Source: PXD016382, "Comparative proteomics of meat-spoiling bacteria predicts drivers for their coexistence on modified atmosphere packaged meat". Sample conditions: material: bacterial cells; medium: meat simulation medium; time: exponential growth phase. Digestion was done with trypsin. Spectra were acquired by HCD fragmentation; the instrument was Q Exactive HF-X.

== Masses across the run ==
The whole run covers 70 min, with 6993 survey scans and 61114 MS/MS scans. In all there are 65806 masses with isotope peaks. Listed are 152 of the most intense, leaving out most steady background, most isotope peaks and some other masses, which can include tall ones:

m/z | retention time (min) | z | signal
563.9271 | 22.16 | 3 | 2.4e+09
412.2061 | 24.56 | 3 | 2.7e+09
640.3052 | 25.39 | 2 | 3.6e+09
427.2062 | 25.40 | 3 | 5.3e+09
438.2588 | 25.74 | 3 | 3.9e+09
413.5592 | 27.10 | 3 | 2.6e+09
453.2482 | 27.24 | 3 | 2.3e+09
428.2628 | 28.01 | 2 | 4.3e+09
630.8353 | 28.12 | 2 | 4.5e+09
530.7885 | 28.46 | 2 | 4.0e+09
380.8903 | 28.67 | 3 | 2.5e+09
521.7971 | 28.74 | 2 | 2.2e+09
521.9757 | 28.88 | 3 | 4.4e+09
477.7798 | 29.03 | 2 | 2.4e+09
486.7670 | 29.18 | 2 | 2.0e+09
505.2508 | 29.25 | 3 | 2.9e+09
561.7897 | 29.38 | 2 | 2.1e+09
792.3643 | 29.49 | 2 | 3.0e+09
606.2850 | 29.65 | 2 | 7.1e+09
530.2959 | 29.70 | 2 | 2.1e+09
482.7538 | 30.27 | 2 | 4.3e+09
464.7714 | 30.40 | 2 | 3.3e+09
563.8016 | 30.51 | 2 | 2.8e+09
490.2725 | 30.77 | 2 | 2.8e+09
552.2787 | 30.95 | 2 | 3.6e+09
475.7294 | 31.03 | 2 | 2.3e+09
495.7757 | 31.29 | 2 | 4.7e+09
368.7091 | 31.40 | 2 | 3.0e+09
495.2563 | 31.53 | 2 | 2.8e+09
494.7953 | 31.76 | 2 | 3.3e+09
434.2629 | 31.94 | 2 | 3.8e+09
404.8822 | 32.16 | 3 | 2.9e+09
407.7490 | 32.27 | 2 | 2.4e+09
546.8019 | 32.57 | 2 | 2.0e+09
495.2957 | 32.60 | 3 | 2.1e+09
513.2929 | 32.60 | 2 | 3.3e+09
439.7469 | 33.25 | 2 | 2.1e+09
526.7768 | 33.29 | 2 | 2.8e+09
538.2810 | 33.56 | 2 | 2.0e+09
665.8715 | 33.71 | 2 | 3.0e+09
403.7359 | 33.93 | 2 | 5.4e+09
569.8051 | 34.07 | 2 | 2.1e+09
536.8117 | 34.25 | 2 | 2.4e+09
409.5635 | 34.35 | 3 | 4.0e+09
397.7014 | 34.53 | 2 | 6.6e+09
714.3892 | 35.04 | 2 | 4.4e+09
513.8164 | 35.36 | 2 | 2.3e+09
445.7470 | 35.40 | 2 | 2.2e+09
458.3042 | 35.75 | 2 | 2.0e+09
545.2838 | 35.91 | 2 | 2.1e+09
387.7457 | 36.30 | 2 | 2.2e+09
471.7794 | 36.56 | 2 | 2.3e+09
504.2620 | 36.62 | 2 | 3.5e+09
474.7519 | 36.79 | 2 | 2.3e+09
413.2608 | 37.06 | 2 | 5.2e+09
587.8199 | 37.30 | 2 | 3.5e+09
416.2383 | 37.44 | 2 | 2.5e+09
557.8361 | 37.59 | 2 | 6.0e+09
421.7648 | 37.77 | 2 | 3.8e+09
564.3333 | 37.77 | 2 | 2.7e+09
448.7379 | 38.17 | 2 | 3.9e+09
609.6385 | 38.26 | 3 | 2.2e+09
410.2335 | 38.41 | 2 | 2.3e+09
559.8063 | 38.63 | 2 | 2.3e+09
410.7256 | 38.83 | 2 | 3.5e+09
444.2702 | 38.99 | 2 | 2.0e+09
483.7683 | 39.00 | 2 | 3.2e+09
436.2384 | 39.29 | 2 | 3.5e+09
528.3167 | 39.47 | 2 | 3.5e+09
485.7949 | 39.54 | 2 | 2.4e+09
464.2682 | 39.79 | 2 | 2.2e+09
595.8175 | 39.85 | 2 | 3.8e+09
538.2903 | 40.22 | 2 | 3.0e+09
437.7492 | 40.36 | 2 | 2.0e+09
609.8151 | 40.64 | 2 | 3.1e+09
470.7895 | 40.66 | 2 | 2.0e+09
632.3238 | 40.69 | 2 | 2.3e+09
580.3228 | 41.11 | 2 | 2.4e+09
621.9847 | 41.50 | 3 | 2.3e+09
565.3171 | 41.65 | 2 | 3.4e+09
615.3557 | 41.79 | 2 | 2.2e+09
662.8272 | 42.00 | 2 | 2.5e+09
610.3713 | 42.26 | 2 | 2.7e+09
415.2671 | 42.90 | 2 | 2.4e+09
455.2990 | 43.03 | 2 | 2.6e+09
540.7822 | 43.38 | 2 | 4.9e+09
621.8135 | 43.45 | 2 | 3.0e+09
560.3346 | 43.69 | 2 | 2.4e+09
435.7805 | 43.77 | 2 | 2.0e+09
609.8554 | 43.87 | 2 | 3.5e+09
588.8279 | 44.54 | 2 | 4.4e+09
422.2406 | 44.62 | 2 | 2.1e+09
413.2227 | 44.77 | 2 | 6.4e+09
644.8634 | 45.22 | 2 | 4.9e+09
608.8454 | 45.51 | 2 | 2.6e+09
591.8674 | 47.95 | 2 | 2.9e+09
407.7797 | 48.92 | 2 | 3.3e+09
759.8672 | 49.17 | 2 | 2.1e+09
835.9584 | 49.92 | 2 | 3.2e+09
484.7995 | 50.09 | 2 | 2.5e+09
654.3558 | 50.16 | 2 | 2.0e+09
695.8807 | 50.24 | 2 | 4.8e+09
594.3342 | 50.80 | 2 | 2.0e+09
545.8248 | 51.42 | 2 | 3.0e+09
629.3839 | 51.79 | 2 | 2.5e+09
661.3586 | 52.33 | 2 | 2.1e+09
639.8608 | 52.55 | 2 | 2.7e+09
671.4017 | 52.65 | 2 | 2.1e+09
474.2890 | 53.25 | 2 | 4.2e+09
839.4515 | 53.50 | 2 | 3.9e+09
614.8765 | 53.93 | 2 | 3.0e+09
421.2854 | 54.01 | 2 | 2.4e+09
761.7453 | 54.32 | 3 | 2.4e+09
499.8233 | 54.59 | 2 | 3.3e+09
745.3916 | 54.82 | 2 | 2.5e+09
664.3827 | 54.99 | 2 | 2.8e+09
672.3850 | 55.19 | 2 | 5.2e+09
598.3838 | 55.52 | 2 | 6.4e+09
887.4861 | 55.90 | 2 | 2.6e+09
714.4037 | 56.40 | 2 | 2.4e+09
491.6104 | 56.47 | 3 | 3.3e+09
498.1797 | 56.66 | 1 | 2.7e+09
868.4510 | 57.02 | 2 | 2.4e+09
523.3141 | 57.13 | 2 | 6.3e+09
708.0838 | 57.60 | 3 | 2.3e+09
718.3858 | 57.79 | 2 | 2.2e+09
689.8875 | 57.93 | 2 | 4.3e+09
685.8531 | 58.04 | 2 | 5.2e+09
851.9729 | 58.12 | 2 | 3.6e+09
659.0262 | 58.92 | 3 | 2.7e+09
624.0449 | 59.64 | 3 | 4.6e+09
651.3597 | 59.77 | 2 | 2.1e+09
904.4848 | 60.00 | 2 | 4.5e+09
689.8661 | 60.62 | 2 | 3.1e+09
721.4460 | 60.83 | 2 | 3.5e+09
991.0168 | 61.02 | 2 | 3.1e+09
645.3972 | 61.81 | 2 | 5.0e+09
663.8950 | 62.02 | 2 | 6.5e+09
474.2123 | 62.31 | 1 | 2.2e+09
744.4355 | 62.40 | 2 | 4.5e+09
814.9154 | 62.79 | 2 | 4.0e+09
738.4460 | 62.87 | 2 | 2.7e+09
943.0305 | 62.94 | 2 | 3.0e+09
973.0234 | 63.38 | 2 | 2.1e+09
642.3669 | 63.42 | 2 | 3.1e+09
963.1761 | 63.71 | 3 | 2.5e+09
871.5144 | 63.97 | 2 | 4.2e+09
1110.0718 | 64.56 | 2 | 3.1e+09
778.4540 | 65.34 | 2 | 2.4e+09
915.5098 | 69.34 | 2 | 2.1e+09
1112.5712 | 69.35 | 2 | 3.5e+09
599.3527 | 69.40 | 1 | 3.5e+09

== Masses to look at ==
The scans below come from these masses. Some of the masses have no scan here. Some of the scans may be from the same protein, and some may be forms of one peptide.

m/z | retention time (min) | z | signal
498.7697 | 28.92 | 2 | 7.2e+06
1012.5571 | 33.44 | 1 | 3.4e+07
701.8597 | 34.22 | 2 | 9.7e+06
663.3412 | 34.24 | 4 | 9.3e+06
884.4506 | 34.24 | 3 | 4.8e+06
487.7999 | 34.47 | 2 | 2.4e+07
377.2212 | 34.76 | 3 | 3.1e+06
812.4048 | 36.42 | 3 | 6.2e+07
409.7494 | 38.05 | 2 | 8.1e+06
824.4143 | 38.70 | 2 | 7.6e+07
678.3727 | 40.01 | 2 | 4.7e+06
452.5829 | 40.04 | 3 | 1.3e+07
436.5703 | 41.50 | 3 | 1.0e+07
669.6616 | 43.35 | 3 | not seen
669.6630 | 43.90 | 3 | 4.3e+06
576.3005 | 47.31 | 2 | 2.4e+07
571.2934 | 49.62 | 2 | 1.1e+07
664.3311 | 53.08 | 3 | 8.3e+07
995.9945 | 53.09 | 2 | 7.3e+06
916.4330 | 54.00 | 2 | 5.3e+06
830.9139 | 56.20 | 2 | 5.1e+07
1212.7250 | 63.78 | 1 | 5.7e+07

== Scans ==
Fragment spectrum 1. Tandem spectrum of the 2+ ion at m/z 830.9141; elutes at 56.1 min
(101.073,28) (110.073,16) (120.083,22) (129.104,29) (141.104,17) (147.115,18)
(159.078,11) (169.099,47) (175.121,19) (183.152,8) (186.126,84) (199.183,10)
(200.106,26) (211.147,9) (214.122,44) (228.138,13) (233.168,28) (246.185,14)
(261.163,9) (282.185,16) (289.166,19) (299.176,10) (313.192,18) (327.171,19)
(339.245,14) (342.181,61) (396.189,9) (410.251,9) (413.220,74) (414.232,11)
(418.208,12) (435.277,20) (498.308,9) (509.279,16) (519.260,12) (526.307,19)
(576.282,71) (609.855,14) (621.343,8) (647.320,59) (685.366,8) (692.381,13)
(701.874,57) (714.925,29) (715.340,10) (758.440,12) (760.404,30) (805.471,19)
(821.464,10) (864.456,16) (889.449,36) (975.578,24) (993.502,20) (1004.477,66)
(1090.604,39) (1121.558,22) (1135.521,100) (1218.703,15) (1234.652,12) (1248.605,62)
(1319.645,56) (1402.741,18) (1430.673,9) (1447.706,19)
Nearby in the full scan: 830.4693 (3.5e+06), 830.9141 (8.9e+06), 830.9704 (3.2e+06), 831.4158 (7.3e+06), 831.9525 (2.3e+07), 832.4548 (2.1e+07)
Call: NVQALMDELAGTENR
Match probability: 99%
Source protein: LemA family protein (MX635_05630, A0AAW8RE01)
Fragment ions: 1135.521 -> y10; 186.126 -> a2; 413.220 -> b4; 576.282 -> y5; 1004.477 -> y9; 1248.605 -> y11; 342.181 -> b3; 647.320 -> y6; 1319.645 -> y12; 214.122 -> b2; 889.449 -> y8; 760.404 -> y7; 101.073 -> Imm-Q; 200.106 -> int. QA; 289.166 -> y2; 175.121 -> y1; 526.307 -> b5; 1447.706 -> y13; 313.192 -> int. QAL; 509.279 -> b5-NH3; 228.138 -> int. VQ; 519.260 -> y4; 418.208 -> y3; 159.078 -> int. GT; 299.176 -> int. VQA; 498.308 -> a5; 396.189 -> b4-NH3; 1430.673 -> y13-NH3
Another precursor seems to contribute: GSSPLKDGILAADFLR (2+), giving 435.277 -> y3; 621.343 -> y5; 692.381 -> y6; 805.471 -> y7; 975.578 -> y9; 1090.604 -> y10; 1218.703 -> y11

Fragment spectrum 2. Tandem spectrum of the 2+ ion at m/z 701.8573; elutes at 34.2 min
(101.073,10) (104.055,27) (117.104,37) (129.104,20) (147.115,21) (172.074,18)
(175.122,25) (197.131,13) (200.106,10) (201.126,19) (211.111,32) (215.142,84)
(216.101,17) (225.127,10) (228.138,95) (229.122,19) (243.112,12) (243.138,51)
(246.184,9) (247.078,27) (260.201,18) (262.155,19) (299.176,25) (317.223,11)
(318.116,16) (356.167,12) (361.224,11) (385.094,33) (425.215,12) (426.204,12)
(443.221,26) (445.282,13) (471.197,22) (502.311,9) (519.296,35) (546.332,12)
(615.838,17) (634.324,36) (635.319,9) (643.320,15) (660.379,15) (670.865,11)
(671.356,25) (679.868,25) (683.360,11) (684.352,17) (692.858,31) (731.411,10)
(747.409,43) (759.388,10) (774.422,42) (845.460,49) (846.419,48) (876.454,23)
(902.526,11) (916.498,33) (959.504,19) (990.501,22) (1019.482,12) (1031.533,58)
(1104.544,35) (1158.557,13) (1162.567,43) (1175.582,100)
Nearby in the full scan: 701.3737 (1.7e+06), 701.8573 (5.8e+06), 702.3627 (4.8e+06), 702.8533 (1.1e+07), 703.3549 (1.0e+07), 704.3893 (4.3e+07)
Call: VQANNELDSAVSR
Match probability: 99%
Source protein: LemA family protein (MX635_05630, A0AAW8RE01)
Fragment ions: 1175.582 -> y11; 228.138 -> b2; 747.409 -> y7; 634.324 -> y6; 519.296 -> y5; 1104.544 -> y10; 211.111 -> b2-NH3; 692.858 -> parent-H2O++; 175.122 -> y1; 299.176 -> b3; 876.454 -> y8; 990.501 -> y9; 262.155 -> y2; 643.320 -> y12-H2O++; 1158.557 -> y11-NH3; 361.224 -> y3; 101.073 -> Imm-Q
Another precursor seems to contribute: EIMDAANNTGAAVK (2+), giving 147.115 -> y1; 243.138 -> b2; 246.184 -> y2; 317.223 -> y3; 445.282 -> y5; 546.332 -> y6; 660.379 -> y7; 774.422 -> y8; 845.460 -> y9; 916.498 -> y10; 1031.533 -> y11; 1162.567 -> y12

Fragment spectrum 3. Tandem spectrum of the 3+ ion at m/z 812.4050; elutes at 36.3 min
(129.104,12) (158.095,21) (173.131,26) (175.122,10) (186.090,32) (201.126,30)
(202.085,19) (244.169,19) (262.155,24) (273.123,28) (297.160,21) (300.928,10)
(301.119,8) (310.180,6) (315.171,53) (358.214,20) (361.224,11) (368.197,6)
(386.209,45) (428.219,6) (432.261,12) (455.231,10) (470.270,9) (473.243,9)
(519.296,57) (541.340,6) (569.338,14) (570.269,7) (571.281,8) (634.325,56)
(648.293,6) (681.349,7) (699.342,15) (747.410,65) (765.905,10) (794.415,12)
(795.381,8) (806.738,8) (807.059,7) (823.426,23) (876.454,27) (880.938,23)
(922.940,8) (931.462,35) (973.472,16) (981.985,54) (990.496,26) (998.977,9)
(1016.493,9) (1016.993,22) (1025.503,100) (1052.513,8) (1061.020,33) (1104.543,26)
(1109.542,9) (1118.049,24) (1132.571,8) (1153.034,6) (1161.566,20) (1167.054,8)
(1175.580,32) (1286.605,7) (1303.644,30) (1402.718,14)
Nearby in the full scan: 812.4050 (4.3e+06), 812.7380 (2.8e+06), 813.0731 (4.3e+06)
Compared with scan 2, this peptide measures about 1032.49 Da heavier. Recurring here: that scan's y3, y5, y6, y7, y8, y9, y10 and y11.
Call: LSNASTTDDKVQANNELDSAVSR
Match probability: 99%
Source protein: LemA family protein (MX635_05630, A0AAW8RE01)
Fragment ions: 1025.503 -> y19++; 747.410 -> y7; 519.296 -> y5; 634.325 -> y6; 981.985 -> y18++; 315.171 -> b3; 386.209 -> b4; 931.462 -> y17++; 1061.020 -> y20++; 186.090 -> int. NA; 1175.580 -> y11; 1303.644 -> y12; 201.126 -> b2; 273.123 -> int. SNA; 876.454 -> y8; 990.496 -> y9; 173.131 -> a2; 1104.543 -> y10; 1118.049 -> y21++; 262.155 -> y2; 880.938 -> y16++; 823.426 -> y15++; 1016.993 -> y19-NH3++; 158.095 -> y1-NH3; 297.160 -> b3-H2O; 1161.566 -> y22++; 358.214 -> a4; 202.085 -> int. SN; 973.472 -> y9-NH3; 1402.718 -> y13; 432.261 -> y4; 361.224 -> y3; 175.122 -> y1; 455.231 -> b5-H2O; 765.905 -> y14++; 1016.493 -> y19-H2O++; 473.243 -> b5; 1132.571 -> b11; 1052.513 -> y20-NH3++; 922.940 -> y17-NH3++; 1286.605 -> y12-NH3; 368.197 -> b4-H2O

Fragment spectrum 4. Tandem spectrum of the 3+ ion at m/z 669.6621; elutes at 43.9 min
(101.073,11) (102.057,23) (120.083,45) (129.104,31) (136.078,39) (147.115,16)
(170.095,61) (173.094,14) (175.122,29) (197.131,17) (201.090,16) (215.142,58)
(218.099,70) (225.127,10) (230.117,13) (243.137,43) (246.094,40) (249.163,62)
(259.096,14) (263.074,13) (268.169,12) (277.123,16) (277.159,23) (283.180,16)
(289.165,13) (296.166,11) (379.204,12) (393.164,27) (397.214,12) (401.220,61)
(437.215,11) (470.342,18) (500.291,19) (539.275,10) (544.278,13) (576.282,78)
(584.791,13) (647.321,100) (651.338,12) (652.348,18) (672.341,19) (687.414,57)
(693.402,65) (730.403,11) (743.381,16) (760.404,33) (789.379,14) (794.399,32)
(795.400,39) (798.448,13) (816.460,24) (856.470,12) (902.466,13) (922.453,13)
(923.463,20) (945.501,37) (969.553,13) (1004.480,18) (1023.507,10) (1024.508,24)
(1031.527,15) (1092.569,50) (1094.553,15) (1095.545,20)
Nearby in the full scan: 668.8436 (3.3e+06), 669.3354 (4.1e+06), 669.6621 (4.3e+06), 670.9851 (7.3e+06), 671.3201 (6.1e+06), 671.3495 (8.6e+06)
Compared with scan 1, this peptide measures about 346.15 Da heavier. Shared peaks include that scan's y1, y2, y5, y6, y7 and y9.
Call: SDKNVQALM[+15.9949]DELAGTENR
Match probability: 99%
Source protein: LemA family protein (MX635_05630, A0AAW8RE01)
Fragment ions: 647.321 -> y6; 576.282 -> y5; 760.404 -> y7; 175.122 -> y1; 102.057 -> Imm-E; 672.341 -> b6; 1004.480 -> y9; 743.381 -> b7; 289.165 -> y2; 544.278 -> b5; 856.470 -> b8; 101.073 -> Imm-Q
Another precursor seems to contribute: ELATQFM[+15.9949]VPER (2+), giving 243.137 -> b2; 401.220 -> y3; 500.291 -> y4; 794.399 -> y6; 922.453 -> y7; 1023.507 -> y8; 1094.553 -> y9

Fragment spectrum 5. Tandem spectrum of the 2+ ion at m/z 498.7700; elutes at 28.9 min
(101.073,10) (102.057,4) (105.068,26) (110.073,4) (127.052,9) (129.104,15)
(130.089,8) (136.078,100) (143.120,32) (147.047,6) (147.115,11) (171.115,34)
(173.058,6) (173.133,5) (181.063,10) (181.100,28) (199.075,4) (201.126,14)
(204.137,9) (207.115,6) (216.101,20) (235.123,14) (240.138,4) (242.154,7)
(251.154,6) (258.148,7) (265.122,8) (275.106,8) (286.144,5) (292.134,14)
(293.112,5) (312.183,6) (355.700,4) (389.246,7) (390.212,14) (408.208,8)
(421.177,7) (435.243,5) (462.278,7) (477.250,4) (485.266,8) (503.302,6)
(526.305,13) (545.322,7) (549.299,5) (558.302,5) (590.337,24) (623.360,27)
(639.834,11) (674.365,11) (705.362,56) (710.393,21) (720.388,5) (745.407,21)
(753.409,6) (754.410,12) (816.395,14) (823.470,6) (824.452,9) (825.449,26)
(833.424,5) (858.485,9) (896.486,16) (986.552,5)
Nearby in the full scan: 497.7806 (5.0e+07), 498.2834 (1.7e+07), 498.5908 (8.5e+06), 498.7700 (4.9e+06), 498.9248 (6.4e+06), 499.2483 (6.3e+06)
Call: GDISPHIEK at M+1
Match probability: 90%
Source protein: Uncharacterized protein (CKN69_04615, A0A2R8A3L2)
Fragment ions: 623.360 -> y5; 710.393 -> y6; 129.104 -> y1-H2O; 526.305 -> y4; 147.115 -> y1; 130.089 -> y1-NH3; 389.246 -> y3; 258.148 -> a3; 173.058 -> b2; 312.183 -> y5++; 286.144 -> b3; 355.700 -> y6++; 102.057 -> Imm-E; 110.073 -> Imm-H

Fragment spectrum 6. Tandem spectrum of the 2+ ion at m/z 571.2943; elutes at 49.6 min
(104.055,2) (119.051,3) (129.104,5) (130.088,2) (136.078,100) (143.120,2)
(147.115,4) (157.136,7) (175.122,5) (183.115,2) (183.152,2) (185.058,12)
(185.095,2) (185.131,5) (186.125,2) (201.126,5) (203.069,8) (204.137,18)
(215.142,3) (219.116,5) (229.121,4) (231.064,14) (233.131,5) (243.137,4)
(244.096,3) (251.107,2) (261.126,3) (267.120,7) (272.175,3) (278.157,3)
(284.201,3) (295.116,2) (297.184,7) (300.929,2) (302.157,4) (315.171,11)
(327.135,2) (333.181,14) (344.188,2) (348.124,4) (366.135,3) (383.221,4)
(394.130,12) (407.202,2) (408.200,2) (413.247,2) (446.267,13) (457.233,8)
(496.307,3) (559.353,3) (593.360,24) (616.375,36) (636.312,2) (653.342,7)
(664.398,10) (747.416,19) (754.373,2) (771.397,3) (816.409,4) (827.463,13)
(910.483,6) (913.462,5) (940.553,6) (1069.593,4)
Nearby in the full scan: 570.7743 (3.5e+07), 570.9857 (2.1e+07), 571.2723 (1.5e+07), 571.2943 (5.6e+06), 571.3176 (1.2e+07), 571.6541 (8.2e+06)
Call: IDPYFVEMK
Match probability: 99%
Source protein: Uncharacterized protein (CKN69_04615, A0A2R8A3L2)
Fragment ions: 136.078 -> Imm-Y; 457.233 -> y7++; 653.342 -> y5; 913.462 -> y7; 129.104 -> y1-H2O; 201.126 -> a2; 816.409 -> y6; 147.115 -> y1; 229.121 -> b2; 278.157 -> y2; 130.088 -> y1-NH3; 408.200 -> int. PYF; 104.055 -> Imm-M; 636.312 -> b5; 407.202 -> y3
Another precursor seems to contribute: DDYMGIIEGK (2+), giving 204.137 -> y2; 231.064 -> b2; 333.181 -> y3; 394.130 -> b3; 446.267 -> y4; 559.353 -> y5; 616.375 -> y6; 747.416 -> y7; 910.483 -> y8

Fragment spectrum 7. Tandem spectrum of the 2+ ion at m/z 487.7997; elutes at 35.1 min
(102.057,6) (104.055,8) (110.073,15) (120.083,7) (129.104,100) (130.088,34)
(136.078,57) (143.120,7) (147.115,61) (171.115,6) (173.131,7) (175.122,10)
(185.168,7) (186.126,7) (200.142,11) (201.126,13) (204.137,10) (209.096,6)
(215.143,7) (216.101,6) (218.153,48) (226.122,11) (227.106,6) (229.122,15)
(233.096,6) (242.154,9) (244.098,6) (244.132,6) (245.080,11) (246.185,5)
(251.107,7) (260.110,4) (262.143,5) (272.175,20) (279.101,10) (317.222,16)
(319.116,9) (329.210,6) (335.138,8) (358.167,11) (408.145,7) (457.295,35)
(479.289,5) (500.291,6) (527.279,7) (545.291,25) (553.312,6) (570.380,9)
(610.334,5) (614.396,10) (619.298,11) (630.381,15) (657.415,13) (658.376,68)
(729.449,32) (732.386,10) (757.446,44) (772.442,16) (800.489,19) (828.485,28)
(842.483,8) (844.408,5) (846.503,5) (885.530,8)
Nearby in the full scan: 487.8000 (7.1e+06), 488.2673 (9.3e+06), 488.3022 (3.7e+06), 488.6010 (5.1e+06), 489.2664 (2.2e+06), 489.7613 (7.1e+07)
Call: RFPGSIVAK
Match probability: 95%
Source protein: LemA family protein (MX635_05630, A0AAW8RE01)
Fragment ions: 129.104 -> y1-H2O; 658.376 -> b6; 147.115 -> y1; 218.153 -> y2; 757.446 -> b7; 130.088 -> y1-NH3; 729.449 -> a7; 828.485 -> b8; 545.291 -> b5; 800.489 -> a8; 317.222 -> y3; 630.381 -> a6; 201.126 -> y2-NH3; 200.142 -> y2-H2O; 120.083 -> Imm-F; 527.279 -> b5-H2O; 479.289 -> parent-NH3++
Another precursor seems to contribute: DKNGYLDSLGKPR (3+), giving 175.122 -> y1; 244.132 -> b2; 272.175 -> y2; 457.295 -> y4; 570.380 -> y5; 657.415 -> y6; 772.442 -> y7; 885.530 -> y8

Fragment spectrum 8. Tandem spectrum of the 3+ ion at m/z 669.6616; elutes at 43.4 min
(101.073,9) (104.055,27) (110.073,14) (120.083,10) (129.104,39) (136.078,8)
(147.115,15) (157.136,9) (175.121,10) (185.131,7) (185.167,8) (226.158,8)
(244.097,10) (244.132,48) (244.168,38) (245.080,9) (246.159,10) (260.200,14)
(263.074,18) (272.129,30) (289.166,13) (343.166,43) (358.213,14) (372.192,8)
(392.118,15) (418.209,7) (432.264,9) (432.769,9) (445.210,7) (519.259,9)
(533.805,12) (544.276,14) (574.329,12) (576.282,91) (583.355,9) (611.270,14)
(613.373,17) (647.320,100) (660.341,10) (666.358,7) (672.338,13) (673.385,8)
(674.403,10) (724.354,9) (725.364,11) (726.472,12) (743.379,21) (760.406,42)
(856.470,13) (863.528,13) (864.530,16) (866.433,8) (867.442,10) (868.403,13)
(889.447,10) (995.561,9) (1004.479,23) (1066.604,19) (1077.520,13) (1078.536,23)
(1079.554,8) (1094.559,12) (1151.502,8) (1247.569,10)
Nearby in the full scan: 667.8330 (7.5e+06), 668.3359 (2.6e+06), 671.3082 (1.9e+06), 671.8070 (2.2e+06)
The same precursor as scan 4. Recurring here: scan 4's b7, b8, y1, y2, y5, y6, y7 and y9.
Call: SDKNVQALM[+15.9949]DELAGTENR
Match probability: 99%
Source protein: LemA family protein (MX635_05630, A0AAW8RE01)
Fragment ions: 647.320 -> y6; 576.282 -> y5; 760.406 -> y7; 104.055 -> Imm-M; 1004.479 -> y9; 743.379 -> b7; 392.118 -> int. M[+15.9949]DE; 544.276 -> b5; 289.166 -> y2; 856.470 -> b8; 672.338 -> b6; 725.364 -> b7-H2O; 175.121 -> y1; 889.447 -> y8; 1247.569 -> b11; 519.259 -> y4; 101.073 -> Imm-Q; 372.192 -> b7++; 1151.502 -> y10; 445.210 -> b4; 418.209 -> y3

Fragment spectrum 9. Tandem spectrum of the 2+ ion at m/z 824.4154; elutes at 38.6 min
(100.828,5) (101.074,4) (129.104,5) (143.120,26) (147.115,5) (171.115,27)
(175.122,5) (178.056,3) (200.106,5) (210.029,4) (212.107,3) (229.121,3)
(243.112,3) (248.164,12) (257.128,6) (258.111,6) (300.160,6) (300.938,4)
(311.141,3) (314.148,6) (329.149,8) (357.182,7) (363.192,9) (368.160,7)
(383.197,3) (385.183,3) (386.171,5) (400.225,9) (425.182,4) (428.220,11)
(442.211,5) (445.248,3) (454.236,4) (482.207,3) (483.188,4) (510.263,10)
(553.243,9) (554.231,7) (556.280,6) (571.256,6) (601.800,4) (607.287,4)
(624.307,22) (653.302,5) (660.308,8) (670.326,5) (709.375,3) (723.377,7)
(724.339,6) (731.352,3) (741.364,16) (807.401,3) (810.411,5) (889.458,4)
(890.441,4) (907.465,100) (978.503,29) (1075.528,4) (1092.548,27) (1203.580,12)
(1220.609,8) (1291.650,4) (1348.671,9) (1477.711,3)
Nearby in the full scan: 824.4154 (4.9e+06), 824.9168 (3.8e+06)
Call: AVEGAQNAPSVNFDTK
Match probability: 99%
Source protein: LemA family protein (MX635_05630, A0AAW8RE01)
Fragment ions: 907.465 -> y8; 978.503 -> y9; 171.115 -> b2; 1092.548 -> y10; 143.120 -> a2; 624.307 -> y5; 741.364 -> b8; 248.164 -> y2; 1203.580 -> y11-NH3; 428.220 -> b5; 510.263 -> y4; 363.192 -> y3; 1348.671 -> y13; 400.225 -> a5; 660.308 -> int. PSVNFD; 1220.609 -> y11; 357.182 -> b4; 723.377 -> y6; 314.148 -> int. AQN; 724.339 -> b8-NH3; 556.280 -> b6; 300.160 -> b3; 258.111 -> int. EGA; 257.128 -> int. GAQ; 810.411 -> y7; 386.171 -> int. EGAQ; 670.326 -> b7; 653.302 -> b7-NH3; 200.106 -> int. AQ; 147.115 -> y1; 129.104 -> y1-H2O; 454.236 -> y8++; 1291.650 -> y12; 607.287 -> y5-NH3; 890.441 -> y8-NH3; 889.458 -> y8-H2O; 601.800 -> y11-H2O++; 1075.528 -> y10-NH3; 243.112 -> int. QN; 1477.711 -> y14; 229.121 -> int. VE

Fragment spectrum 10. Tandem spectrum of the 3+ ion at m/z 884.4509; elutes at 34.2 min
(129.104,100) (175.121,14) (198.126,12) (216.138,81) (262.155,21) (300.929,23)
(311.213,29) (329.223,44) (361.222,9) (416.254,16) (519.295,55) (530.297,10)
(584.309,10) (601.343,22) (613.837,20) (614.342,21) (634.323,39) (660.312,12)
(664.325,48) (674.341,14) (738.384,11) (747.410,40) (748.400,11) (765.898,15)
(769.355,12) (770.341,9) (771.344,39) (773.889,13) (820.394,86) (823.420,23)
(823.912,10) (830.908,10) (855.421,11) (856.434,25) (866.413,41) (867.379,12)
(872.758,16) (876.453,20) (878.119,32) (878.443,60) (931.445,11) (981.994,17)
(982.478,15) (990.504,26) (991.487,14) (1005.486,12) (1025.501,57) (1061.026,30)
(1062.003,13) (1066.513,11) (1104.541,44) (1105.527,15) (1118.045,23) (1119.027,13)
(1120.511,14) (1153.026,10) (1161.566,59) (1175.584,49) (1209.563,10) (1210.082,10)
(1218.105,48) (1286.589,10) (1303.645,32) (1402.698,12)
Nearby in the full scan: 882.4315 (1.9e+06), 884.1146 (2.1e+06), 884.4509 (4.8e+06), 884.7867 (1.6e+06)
Call: SKLSNASTTDDKVQANNELDSAVSR at M+1
Match probability: 99%
Source protein: LemA family protein (MX635_05630, A0AAW8RE01)
Fragment ions: 216.138 -> b2; 878.443 -> parent-NH3+++; 1161.566 -> y22++; 1025.501 -> y19++; 519.295 -> y5; 1175.584 -> y11; 1218.105 -> y23++; 1104.541 -> y10; 329.223 -> b3; 747.410 -> y7; 634.323 -> y6; 878.119 -> parent-H2O+++; 1303.645 -> y12; 1061.026 -> y20++; 311.213 -> b3-H2O; 990.504 -> y9; 823.420 -> y15++; 1118.045 -> y21++; 601.343 -> b6; 262.155 -> y2; 876.453 -> y8; 981.994 -> y18++; 416.254 -> b4; 765.898 -> y14++; 674.341 -> b13++; 1120.511 -> b11; 175.121 -> y1; 773.889 -> b15++; 1005.486 -> b10; 198.126 -> b2-H2O; 1402.698 -> y13; 931.445 -> y17++; 1066.513 -> b20++; 738.384 -> b14++; 1286.589 -> y12-NH3; 1153.026 -> y22-NH3++; 530.297 -> b5; 1209.563 -> y23-NH3++; 830.908 -> b16++; 584.309 -> b6-NH3; 361.222 -> y3

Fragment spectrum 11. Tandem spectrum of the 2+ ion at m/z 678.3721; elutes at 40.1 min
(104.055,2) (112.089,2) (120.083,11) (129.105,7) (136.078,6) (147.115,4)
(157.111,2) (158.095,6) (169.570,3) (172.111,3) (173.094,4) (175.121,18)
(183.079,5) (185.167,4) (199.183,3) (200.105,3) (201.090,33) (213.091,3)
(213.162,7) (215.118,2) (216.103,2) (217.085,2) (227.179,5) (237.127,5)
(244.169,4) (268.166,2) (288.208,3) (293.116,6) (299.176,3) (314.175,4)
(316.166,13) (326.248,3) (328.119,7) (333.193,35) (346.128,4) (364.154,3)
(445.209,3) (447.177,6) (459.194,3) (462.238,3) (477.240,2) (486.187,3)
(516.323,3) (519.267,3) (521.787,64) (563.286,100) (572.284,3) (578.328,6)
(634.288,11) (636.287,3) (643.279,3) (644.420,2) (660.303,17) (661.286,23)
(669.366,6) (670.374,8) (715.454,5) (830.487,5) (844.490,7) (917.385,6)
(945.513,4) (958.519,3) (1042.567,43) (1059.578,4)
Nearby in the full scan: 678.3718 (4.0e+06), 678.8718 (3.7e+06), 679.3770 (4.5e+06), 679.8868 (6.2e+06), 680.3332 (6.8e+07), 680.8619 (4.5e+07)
Call: EAIPDDAKEVLR
Match probability: 99%
Source protein: N-acetyltransferase (CKN69_06975, A0A2R8A348)
Fragment ions: 521.787 -> y9++; 1042.567 -> y9; 201.090 -> b2; 175.121 -> y1; 328.119 -> int. PDD; 158.095 -> y1-NH3; 578.328 -> y10++; 669.366 -> parent-H2O++; 715.454 -> y6; 183.079 -> b2-H2O; 830.487 -> y7; 314.175 -> b3; 173.094 -> a2; 945.513 -> y8; 288.208 -> y2; 516.323 -> y4; 644.420 -> y5; 112.089 -> Imm-R-NH3; 157.111 -> y1-H2O

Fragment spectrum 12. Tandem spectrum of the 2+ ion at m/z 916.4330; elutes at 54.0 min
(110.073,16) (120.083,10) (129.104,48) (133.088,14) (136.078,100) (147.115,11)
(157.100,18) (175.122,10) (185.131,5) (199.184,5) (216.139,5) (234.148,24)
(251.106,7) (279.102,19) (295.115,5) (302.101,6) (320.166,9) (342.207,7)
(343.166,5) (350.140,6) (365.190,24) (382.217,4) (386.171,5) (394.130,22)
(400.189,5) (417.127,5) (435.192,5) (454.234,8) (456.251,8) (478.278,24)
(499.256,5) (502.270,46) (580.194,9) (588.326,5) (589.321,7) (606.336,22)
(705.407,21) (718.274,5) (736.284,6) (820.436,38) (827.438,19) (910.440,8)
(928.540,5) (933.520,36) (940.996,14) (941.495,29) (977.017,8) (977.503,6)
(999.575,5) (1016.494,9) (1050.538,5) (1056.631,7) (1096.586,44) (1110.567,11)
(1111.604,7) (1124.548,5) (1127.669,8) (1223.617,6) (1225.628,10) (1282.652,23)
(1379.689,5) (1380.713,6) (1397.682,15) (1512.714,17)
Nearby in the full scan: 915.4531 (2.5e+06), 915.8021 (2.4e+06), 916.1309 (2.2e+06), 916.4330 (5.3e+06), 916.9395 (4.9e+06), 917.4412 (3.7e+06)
Call: GVYDDGEYLDVQLMSK
Match probability: 90%
Source protein: N-acetyltransferase (CKN69_06975, A0A2R8A348)
Fragment ions: 136.078 -> Imm-Y; 129.104 -> a2; 1096.586 -> y9; 820.436 -> y7; 933.520 -> y8; 234.148 -> y2; 478.278 -> y4; 365.190 -> y3; 1282.652 -> y11; 606.336 -> y5; 394.130 -> int. YDD; 705.407 -> y6; 279.102 -> int. YD; 157.100 -> b2; 1512.714 -> y13; 1397.682 -> y12; 147.115 -> y1; 1225.628 -> y10; 320.166 -> b3; 456.251 -> int. LDVQ; 251.106 -> int. YD-CO; 302.101 -> int. DGE; 736.284 -> b7; 350.140 -> int. GEY; 718.274 -> b7-H2O; 343.166 -> int. DVQ; 216.139 -> y2-H2O; 435.192 -> b4; 588.326 -> y5-H2O

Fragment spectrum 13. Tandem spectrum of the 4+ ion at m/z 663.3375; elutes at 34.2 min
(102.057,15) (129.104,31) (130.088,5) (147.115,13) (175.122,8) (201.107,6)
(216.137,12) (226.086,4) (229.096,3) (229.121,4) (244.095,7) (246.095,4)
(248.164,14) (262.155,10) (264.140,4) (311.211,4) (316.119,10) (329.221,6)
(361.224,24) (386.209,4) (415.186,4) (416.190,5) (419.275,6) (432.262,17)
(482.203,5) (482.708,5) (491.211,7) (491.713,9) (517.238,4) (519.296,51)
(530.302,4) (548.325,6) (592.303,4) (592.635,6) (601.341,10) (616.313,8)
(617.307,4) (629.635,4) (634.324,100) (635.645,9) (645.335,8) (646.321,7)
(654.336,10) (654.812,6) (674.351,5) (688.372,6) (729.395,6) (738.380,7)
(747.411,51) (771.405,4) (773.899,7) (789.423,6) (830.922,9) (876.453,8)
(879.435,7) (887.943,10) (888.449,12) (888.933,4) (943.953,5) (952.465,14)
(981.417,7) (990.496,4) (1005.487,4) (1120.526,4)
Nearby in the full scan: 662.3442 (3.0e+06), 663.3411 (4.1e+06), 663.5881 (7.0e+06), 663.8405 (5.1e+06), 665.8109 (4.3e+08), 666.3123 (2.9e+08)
Against scan 3, the neutral mass is about 215.13 Da heavier. Recurring here: scan 3's y2, y3, y4, y5, y6, y7, y8 and y9. Moved by the same mass: scan 3's b3 to 530.302 (b5 here), b4 to 601.341 (b6 here), b5 to 688.372 (b7 here).
Call: SKLSNASTTDDKVQANNELDSAVSR
Match probability: 99%
Source protein: LemA family protein (MX635_05630, A0AAW8RE01)
Fragment ions: 634.324 -> y6; 519.296 -> y5; 747.411 -> y7; 361.224 -> y3; 432.262 -> y4; 102.057 -> Imm-E; 952.465 -> b18++; 888.449 -> b17++ 13C; 216.137 -> b2; 887.943 -> b17++; 601.341 -> b6; 262.155 -> y2; 830.922 -> b16++; 876.453 -> y8; 616.313 -> y6-H2O; 175.122 -> y1; 244.095 -> int. NE; 773.899 -> b15++; 738.380 -> b14++; 879.435 -> b17-NH3++; 729.395 -> y7-H2O; 592.635 -> b17+++ 13C; 789.423 -> b8; 688.372 -> b7; 329.221 -> b3; 943.953 -> b18-NH3++; 674.351 -> b13++; 1120.526 -> b11; 386.209 -> b8-H2O++; 229.121 -> int. LD; 990.496 -> y9; 530.302 -> b5; 592.303 -> b17+++; 226.086 -> int. NE-H2O; 771.405 -> b8-H2O; 311.211 -> b3-H2O; 229.096 -> int. NN

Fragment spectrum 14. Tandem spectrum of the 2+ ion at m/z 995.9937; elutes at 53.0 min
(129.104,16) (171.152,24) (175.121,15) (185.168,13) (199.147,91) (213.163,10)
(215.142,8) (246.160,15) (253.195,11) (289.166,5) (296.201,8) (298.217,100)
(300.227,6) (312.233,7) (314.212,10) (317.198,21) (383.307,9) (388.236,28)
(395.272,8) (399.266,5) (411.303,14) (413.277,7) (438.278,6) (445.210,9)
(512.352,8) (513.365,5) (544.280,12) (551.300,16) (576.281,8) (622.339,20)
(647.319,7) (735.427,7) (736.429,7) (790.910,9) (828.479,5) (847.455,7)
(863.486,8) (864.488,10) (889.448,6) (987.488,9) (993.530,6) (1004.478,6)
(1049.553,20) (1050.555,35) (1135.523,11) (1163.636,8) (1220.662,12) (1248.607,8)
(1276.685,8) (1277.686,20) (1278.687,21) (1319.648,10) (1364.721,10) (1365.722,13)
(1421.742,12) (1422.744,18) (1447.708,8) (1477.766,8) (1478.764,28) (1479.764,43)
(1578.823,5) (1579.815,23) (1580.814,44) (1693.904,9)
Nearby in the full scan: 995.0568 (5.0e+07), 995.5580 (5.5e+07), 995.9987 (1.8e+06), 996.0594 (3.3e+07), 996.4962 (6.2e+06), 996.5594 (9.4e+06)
Compared with scan 8, this peptide measures about 15.99 Da lighter. Shared peaks include that scan's b4, b5, y1, y2, y5, y6, y8 and y9. Shifted by that mass: that scan's y10 to 1135.523.
Call: SDKNVQALMDELAGTENR
Match probability: 90%
Source protein: LemA family protein (MX635_05630, A0AAW8RE01)
Fragment ions: 175.121 -> y1; 544.280 -> b5; 1135.523 -> y10; 1319.648 -> y12; 445.210 -> b4; 576.281 -> y5; 1447.708 -> y13; 1248.607 -> y11; 647.319 -> y6; 1004.478 -> y9; 889.448 -> y8; 289.166 -> y2

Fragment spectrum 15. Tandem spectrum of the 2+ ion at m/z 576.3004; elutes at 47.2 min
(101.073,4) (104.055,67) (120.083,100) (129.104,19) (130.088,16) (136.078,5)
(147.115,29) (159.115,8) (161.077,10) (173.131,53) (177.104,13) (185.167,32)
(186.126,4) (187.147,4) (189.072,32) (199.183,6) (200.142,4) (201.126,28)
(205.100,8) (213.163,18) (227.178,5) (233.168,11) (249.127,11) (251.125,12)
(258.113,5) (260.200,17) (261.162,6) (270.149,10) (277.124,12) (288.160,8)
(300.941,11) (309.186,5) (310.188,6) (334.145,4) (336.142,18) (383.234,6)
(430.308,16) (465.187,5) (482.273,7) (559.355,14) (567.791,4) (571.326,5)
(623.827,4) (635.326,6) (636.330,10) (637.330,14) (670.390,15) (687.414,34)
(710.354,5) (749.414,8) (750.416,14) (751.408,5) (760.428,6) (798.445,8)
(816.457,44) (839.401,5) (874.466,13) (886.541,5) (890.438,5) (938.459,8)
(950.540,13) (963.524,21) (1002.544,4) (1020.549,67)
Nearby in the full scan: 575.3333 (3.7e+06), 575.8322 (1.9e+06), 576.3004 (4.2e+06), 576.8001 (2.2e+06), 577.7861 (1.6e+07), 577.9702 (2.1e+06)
Call: MGFEQEGLLK
Match probability: 99%
Source protein: N-acetyltransferase (CKN69_06975, A0A2R8A348)
Fragment ions: 120.083 -> Imm-F; 1020.549 -> y9; 104.055 -> Imm-M; 816.457 -> y7; 687.414 -> y6; 189.072 -> b2; 147.115 -> y1; 963.524 -> y8; 129.104 -> y1-H2O; 336.142 -> b3; 260.200 -> y2; 130.088 -> y1-NH3; 430.308 -> y4; 670.390 -> y6-NH3; 559.355 -> y5; 177.104 -> int. GF-CO; 277.124 -> int. FE; 249.127 -> int. FE-CO; 161.077 -> a2; 798.445 -> y7-H2O; 205.100 -> int. GF; 199.183 -> int. LL-CO; 258.113 -> int. EQ; 227.178 -> int. LL; 465.187 -> b4; 334.145 -> int. GFE; 567.791 -> parent-NH3++; 1002.544 -> y9-H2O; 101.073 -> Imm-Q

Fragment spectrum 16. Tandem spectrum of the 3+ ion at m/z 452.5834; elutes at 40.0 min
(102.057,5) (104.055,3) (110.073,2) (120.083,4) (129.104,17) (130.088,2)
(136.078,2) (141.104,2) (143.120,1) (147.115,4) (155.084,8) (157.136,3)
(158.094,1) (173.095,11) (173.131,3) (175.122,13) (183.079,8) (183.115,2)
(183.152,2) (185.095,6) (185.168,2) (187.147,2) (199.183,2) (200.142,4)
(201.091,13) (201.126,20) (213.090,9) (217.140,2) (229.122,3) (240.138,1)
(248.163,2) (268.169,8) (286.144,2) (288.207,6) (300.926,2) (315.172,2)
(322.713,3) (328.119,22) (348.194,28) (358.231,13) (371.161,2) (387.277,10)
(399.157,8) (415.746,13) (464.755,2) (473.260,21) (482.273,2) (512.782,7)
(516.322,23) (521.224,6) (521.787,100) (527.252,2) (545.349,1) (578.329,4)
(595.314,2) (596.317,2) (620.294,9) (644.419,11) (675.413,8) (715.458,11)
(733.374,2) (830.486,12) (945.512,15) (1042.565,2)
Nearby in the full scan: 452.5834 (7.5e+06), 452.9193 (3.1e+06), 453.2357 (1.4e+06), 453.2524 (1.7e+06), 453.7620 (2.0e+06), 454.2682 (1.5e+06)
Same neutral mass as scan 11, at another charge and at about the same time. The peaks in common include that scan's y4, y5, y6, y7, y8, y9, y9++ and y10++.
Call: EAIPDDAKEVLR
Match probability: 99%
Source protein: N-acetyltransferase (CKN69_06975, A0A2R8A348)
Fragment ions: 521.787 -> y9++; 348.194 -> y9+++; 516.322 -> y4; 328.119 -> int. PDD; 473.260 -> y8++; 201.126 -> int. EV-CO; 945.512 -> y8; 358.231 -> y6++; 175.122 -> y1; 201.091 -> b2; 415.746 -> y7++; 830.486 -> y7; 173.095 -> a2; 644.419 -> y5; 715.458 -> y6; 387.277 -> y3; 213.090 -> int. PD; 183.079 -> b2-H2O; 399.157 -> int. PDDA; 512.782 -> y9-H2O++; 185.095 -> int. PD-CO; 288.207 -> y2; 102.057 -> a1; 200.142 -> int. AK; 578.329 -> y10++; 322.713 -> y5++; 229.122 -> int. EV; 527.252 -> int. PDDAK; 1042.565 -> y9; 315.172 -> int. DAK; 158.094 -> y1-NH3

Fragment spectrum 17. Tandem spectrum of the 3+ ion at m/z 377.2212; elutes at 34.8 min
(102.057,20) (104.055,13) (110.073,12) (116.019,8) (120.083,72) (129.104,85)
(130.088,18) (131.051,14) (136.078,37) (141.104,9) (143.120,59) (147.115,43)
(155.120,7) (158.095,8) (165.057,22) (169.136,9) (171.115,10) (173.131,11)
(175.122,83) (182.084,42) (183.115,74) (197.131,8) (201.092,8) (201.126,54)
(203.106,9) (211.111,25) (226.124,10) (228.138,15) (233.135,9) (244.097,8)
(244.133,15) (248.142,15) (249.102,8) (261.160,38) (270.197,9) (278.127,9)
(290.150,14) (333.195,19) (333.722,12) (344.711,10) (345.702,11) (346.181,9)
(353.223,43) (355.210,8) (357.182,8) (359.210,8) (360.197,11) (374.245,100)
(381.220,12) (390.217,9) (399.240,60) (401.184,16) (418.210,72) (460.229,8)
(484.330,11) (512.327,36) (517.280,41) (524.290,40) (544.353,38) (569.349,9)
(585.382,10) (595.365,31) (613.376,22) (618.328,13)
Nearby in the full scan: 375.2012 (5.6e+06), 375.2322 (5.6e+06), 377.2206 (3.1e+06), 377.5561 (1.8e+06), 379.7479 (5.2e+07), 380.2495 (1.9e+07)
Call: RLELTVQDR
Match probability: 99%
Source protein: N-acetyltransferase (CKN69_06975, A0A2R8A348)
Fragment ions: 175.122 -> y1; 418.210 -> y3; 399.240 -> b3; 517.280 -> y4; 512.327 -> b4; 595.365 -> b5-H2O; 613.376 -> b5; 102.057 -> Imm-E; 401.184 -> y3-NH3; 290.150 -> y2; 618.328 -> y5; 484.330 -> a4; 585.382 -> a5; 270.197 -> b2; 158.095 -> y1-NH3

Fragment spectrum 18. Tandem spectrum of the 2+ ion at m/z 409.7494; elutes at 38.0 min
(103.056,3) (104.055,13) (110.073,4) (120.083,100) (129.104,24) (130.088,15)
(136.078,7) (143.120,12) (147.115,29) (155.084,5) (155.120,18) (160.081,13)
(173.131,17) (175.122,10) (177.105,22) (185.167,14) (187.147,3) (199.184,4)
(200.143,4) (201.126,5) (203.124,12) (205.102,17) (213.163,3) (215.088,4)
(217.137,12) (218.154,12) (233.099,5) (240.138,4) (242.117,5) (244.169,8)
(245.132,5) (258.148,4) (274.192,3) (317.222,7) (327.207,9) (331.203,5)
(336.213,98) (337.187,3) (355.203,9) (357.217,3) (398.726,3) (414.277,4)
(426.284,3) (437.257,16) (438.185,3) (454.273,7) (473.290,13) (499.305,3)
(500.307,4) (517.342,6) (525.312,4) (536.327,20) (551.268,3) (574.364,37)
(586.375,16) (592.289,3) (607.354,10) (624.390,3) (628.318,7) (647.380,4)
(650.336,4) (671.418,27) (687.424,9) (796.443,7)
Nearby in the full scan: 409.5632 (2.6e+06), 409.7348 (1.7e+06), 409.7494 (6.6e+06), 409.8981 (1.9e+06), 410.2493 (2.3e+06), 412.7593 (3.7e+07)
Against scan 7, the neutral mass is about 156.10 Da lighter. Shared peaks include scan 7's y1, y2 and y3.
Call: FPGSIVAK
Match probability: 99%
Source protein: LemA family protein (MX635_05630, A0AAW8RE01)
Fragment ions: 120.083 -> Imm-F; 336.213 -> y7++; 574.364 -> y6; 147.115 -> y1; 671.418 -> y7; 129.104 -> y1-H2O; 130.088 -> y1-NH3; 185.167 -> int. IV-CO; 217.137 -> a2; 218.154 -> y2; 355.203 -> int. PGSI; 327.207 -> y7-H2O++; 317.222 -> y3; 454.273 -> int. PGSIV; 517.342 -> y5; 201.126 -> y2-NH3; 155.084 -> int. PG; 242.117 -> int. PGS; 245.132 -> b2; 200.143 -> y2-H2O; 525.312 -> int. PGSIVA; 258.148 -> int. GSI; 240.138 -> int. GSI-H2O; 357.217 -> int. GSIV; 213.163 -> int. IV

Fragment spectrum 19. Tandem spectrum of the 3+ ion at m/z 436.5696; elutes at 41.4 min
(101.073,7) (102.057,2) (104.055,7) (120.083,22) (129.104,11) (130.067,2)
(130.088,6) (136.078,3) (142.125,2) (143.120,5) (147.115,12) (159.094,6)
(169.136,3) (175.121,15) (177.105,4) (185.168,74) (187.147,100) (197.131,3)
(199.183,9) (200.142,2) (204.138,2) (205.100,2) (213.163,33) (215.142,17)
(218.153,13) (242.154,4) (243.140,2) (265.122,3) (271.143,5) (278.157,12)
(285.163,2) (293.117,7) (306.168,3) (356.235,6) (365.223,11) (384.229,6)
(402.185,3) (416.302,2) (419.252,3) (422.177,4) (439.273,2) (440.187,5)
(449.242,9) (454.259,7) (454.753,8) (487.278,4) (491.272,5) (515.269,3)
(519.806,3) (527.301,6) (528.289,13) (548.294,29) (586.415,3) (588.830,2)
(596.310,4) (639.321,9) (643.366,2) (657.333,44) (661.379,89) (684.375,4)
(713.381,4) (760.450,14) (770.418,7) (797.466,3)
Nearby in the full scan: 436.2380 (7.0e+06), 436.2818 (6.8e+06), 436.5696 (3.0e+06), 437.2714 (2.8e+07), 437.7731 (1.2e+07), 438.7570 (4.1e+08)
Call: MGFEQEGLLKR
Match probability: 90%
Source protein: N-acetyltransferase (CKN69_06975, A0A2R8A348)
Fragment ions: 120.083 -> Imm-F; 175.121 -> y1; 104.055 -> Imm-M; 586.415 -> y5; 588.830 -> y10++; 416.302 -> y3; 200.142 -> y3-NH3++

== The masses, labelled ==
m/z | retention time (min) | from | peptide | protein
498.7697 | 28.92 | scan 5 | GDISPHIEK at M+1 | Uncharacterized protein (A0A2R8A3L2)
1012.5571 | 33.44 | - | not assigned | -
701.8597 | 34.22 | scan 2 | VQANNELDSAVSR | LemA family protein (A0AAW8RE01)
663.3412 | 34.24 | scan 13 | SKLSNASTTDDKVQANNELDSAVSR | LemA family protein (A0AAW8RE01)
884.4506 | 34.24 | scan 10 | SKLSNASTTDDKVQANNELDSAVSR at M+1 | LemA family protein (A0AAW8RE01)
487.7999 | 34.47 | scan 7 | RFPGSIVAK | LemA family protein (A0AAW8RE01)
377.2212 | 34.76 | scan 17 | RLELTVQDR | N-acetyltransferase (A0A2R8A348)
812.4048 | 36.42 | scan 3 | LSNASTTDDKVQANNELDSAVSR | LemA family protein (A0AAW8RE01)
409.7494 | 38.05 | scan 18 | FPGSIVAK | LemA family protein (A0AAW8RE01)
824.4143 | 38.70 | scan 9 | AVEGAQNAPSVNFDTK | LemA family protein (A0AAW8RE01)
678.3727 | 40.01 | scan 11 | EAIPDDAKEVLR | N-acetyltransferase (A0A2R8A348)
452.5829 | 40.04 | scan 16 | EAIPDDAKEVLR | N-acetyltransferase (A0A2R8A348)
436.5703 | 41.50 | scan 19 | MGFEQEGLLKR | N-acetyltransferase (A0A2R8A348)
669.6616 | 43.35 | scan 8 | SDKNVQALM[+15.9949]DELAGTENR | LemA family protein (A0AAW8RE01)
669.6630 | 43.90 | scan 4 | SDKNVQALM[+15.9949]DELAGTENR | LemA family protein (A0AAW8RE01)
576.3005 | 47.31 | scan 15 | MGFEQEGLLK | N-acetyltransferase (A0A2R8A348)
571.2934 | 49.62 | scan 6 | IDPYFVEMK | Uncharacterized protein (A0A2R8A3L2)
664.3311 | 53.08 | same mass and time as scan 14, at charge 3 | SDKNVQALMDELAGTENR | LemA family protein (A0AAW8RE01)
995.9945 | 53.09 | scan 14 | SDKNVQALMDELAGTENR | LemA family protein (A0AAW8RE01)
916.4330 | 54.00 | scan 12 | GVYDDGEYLDVQLMSK | N-acetyltransferase (A0A2R8A348)
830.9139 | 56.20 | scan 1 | NVQALMDELAGTENR | LemA family protein (A0AAW8RE01)
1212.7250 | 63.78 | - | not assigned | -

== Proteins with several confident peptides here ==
- Scans 1, 2, 3, 4, 7, 8, 9, 10, 13, 14 and 18: 8 peptides of LemA family protein (MX635_05630, A0AAW8RE01). These scans cover residues 80-104, 117-134, 155-163 and 175-190 of its 190 residues.
- Scans 5 and 6: 2 peptides of Uncharacterized protein (CKN69_04615, A0A2R8A3L2). These scans cover residues 82-90 and 262-270 of its 278 residues.
- Scans 11, 12, 15, 16, 17 and 19: 5 peptides of N-acetyltransferase (CKN69_06975, A0A2R8A348). These scans cover residues 12-23, 126-134 and 145-171 of its 175 residues.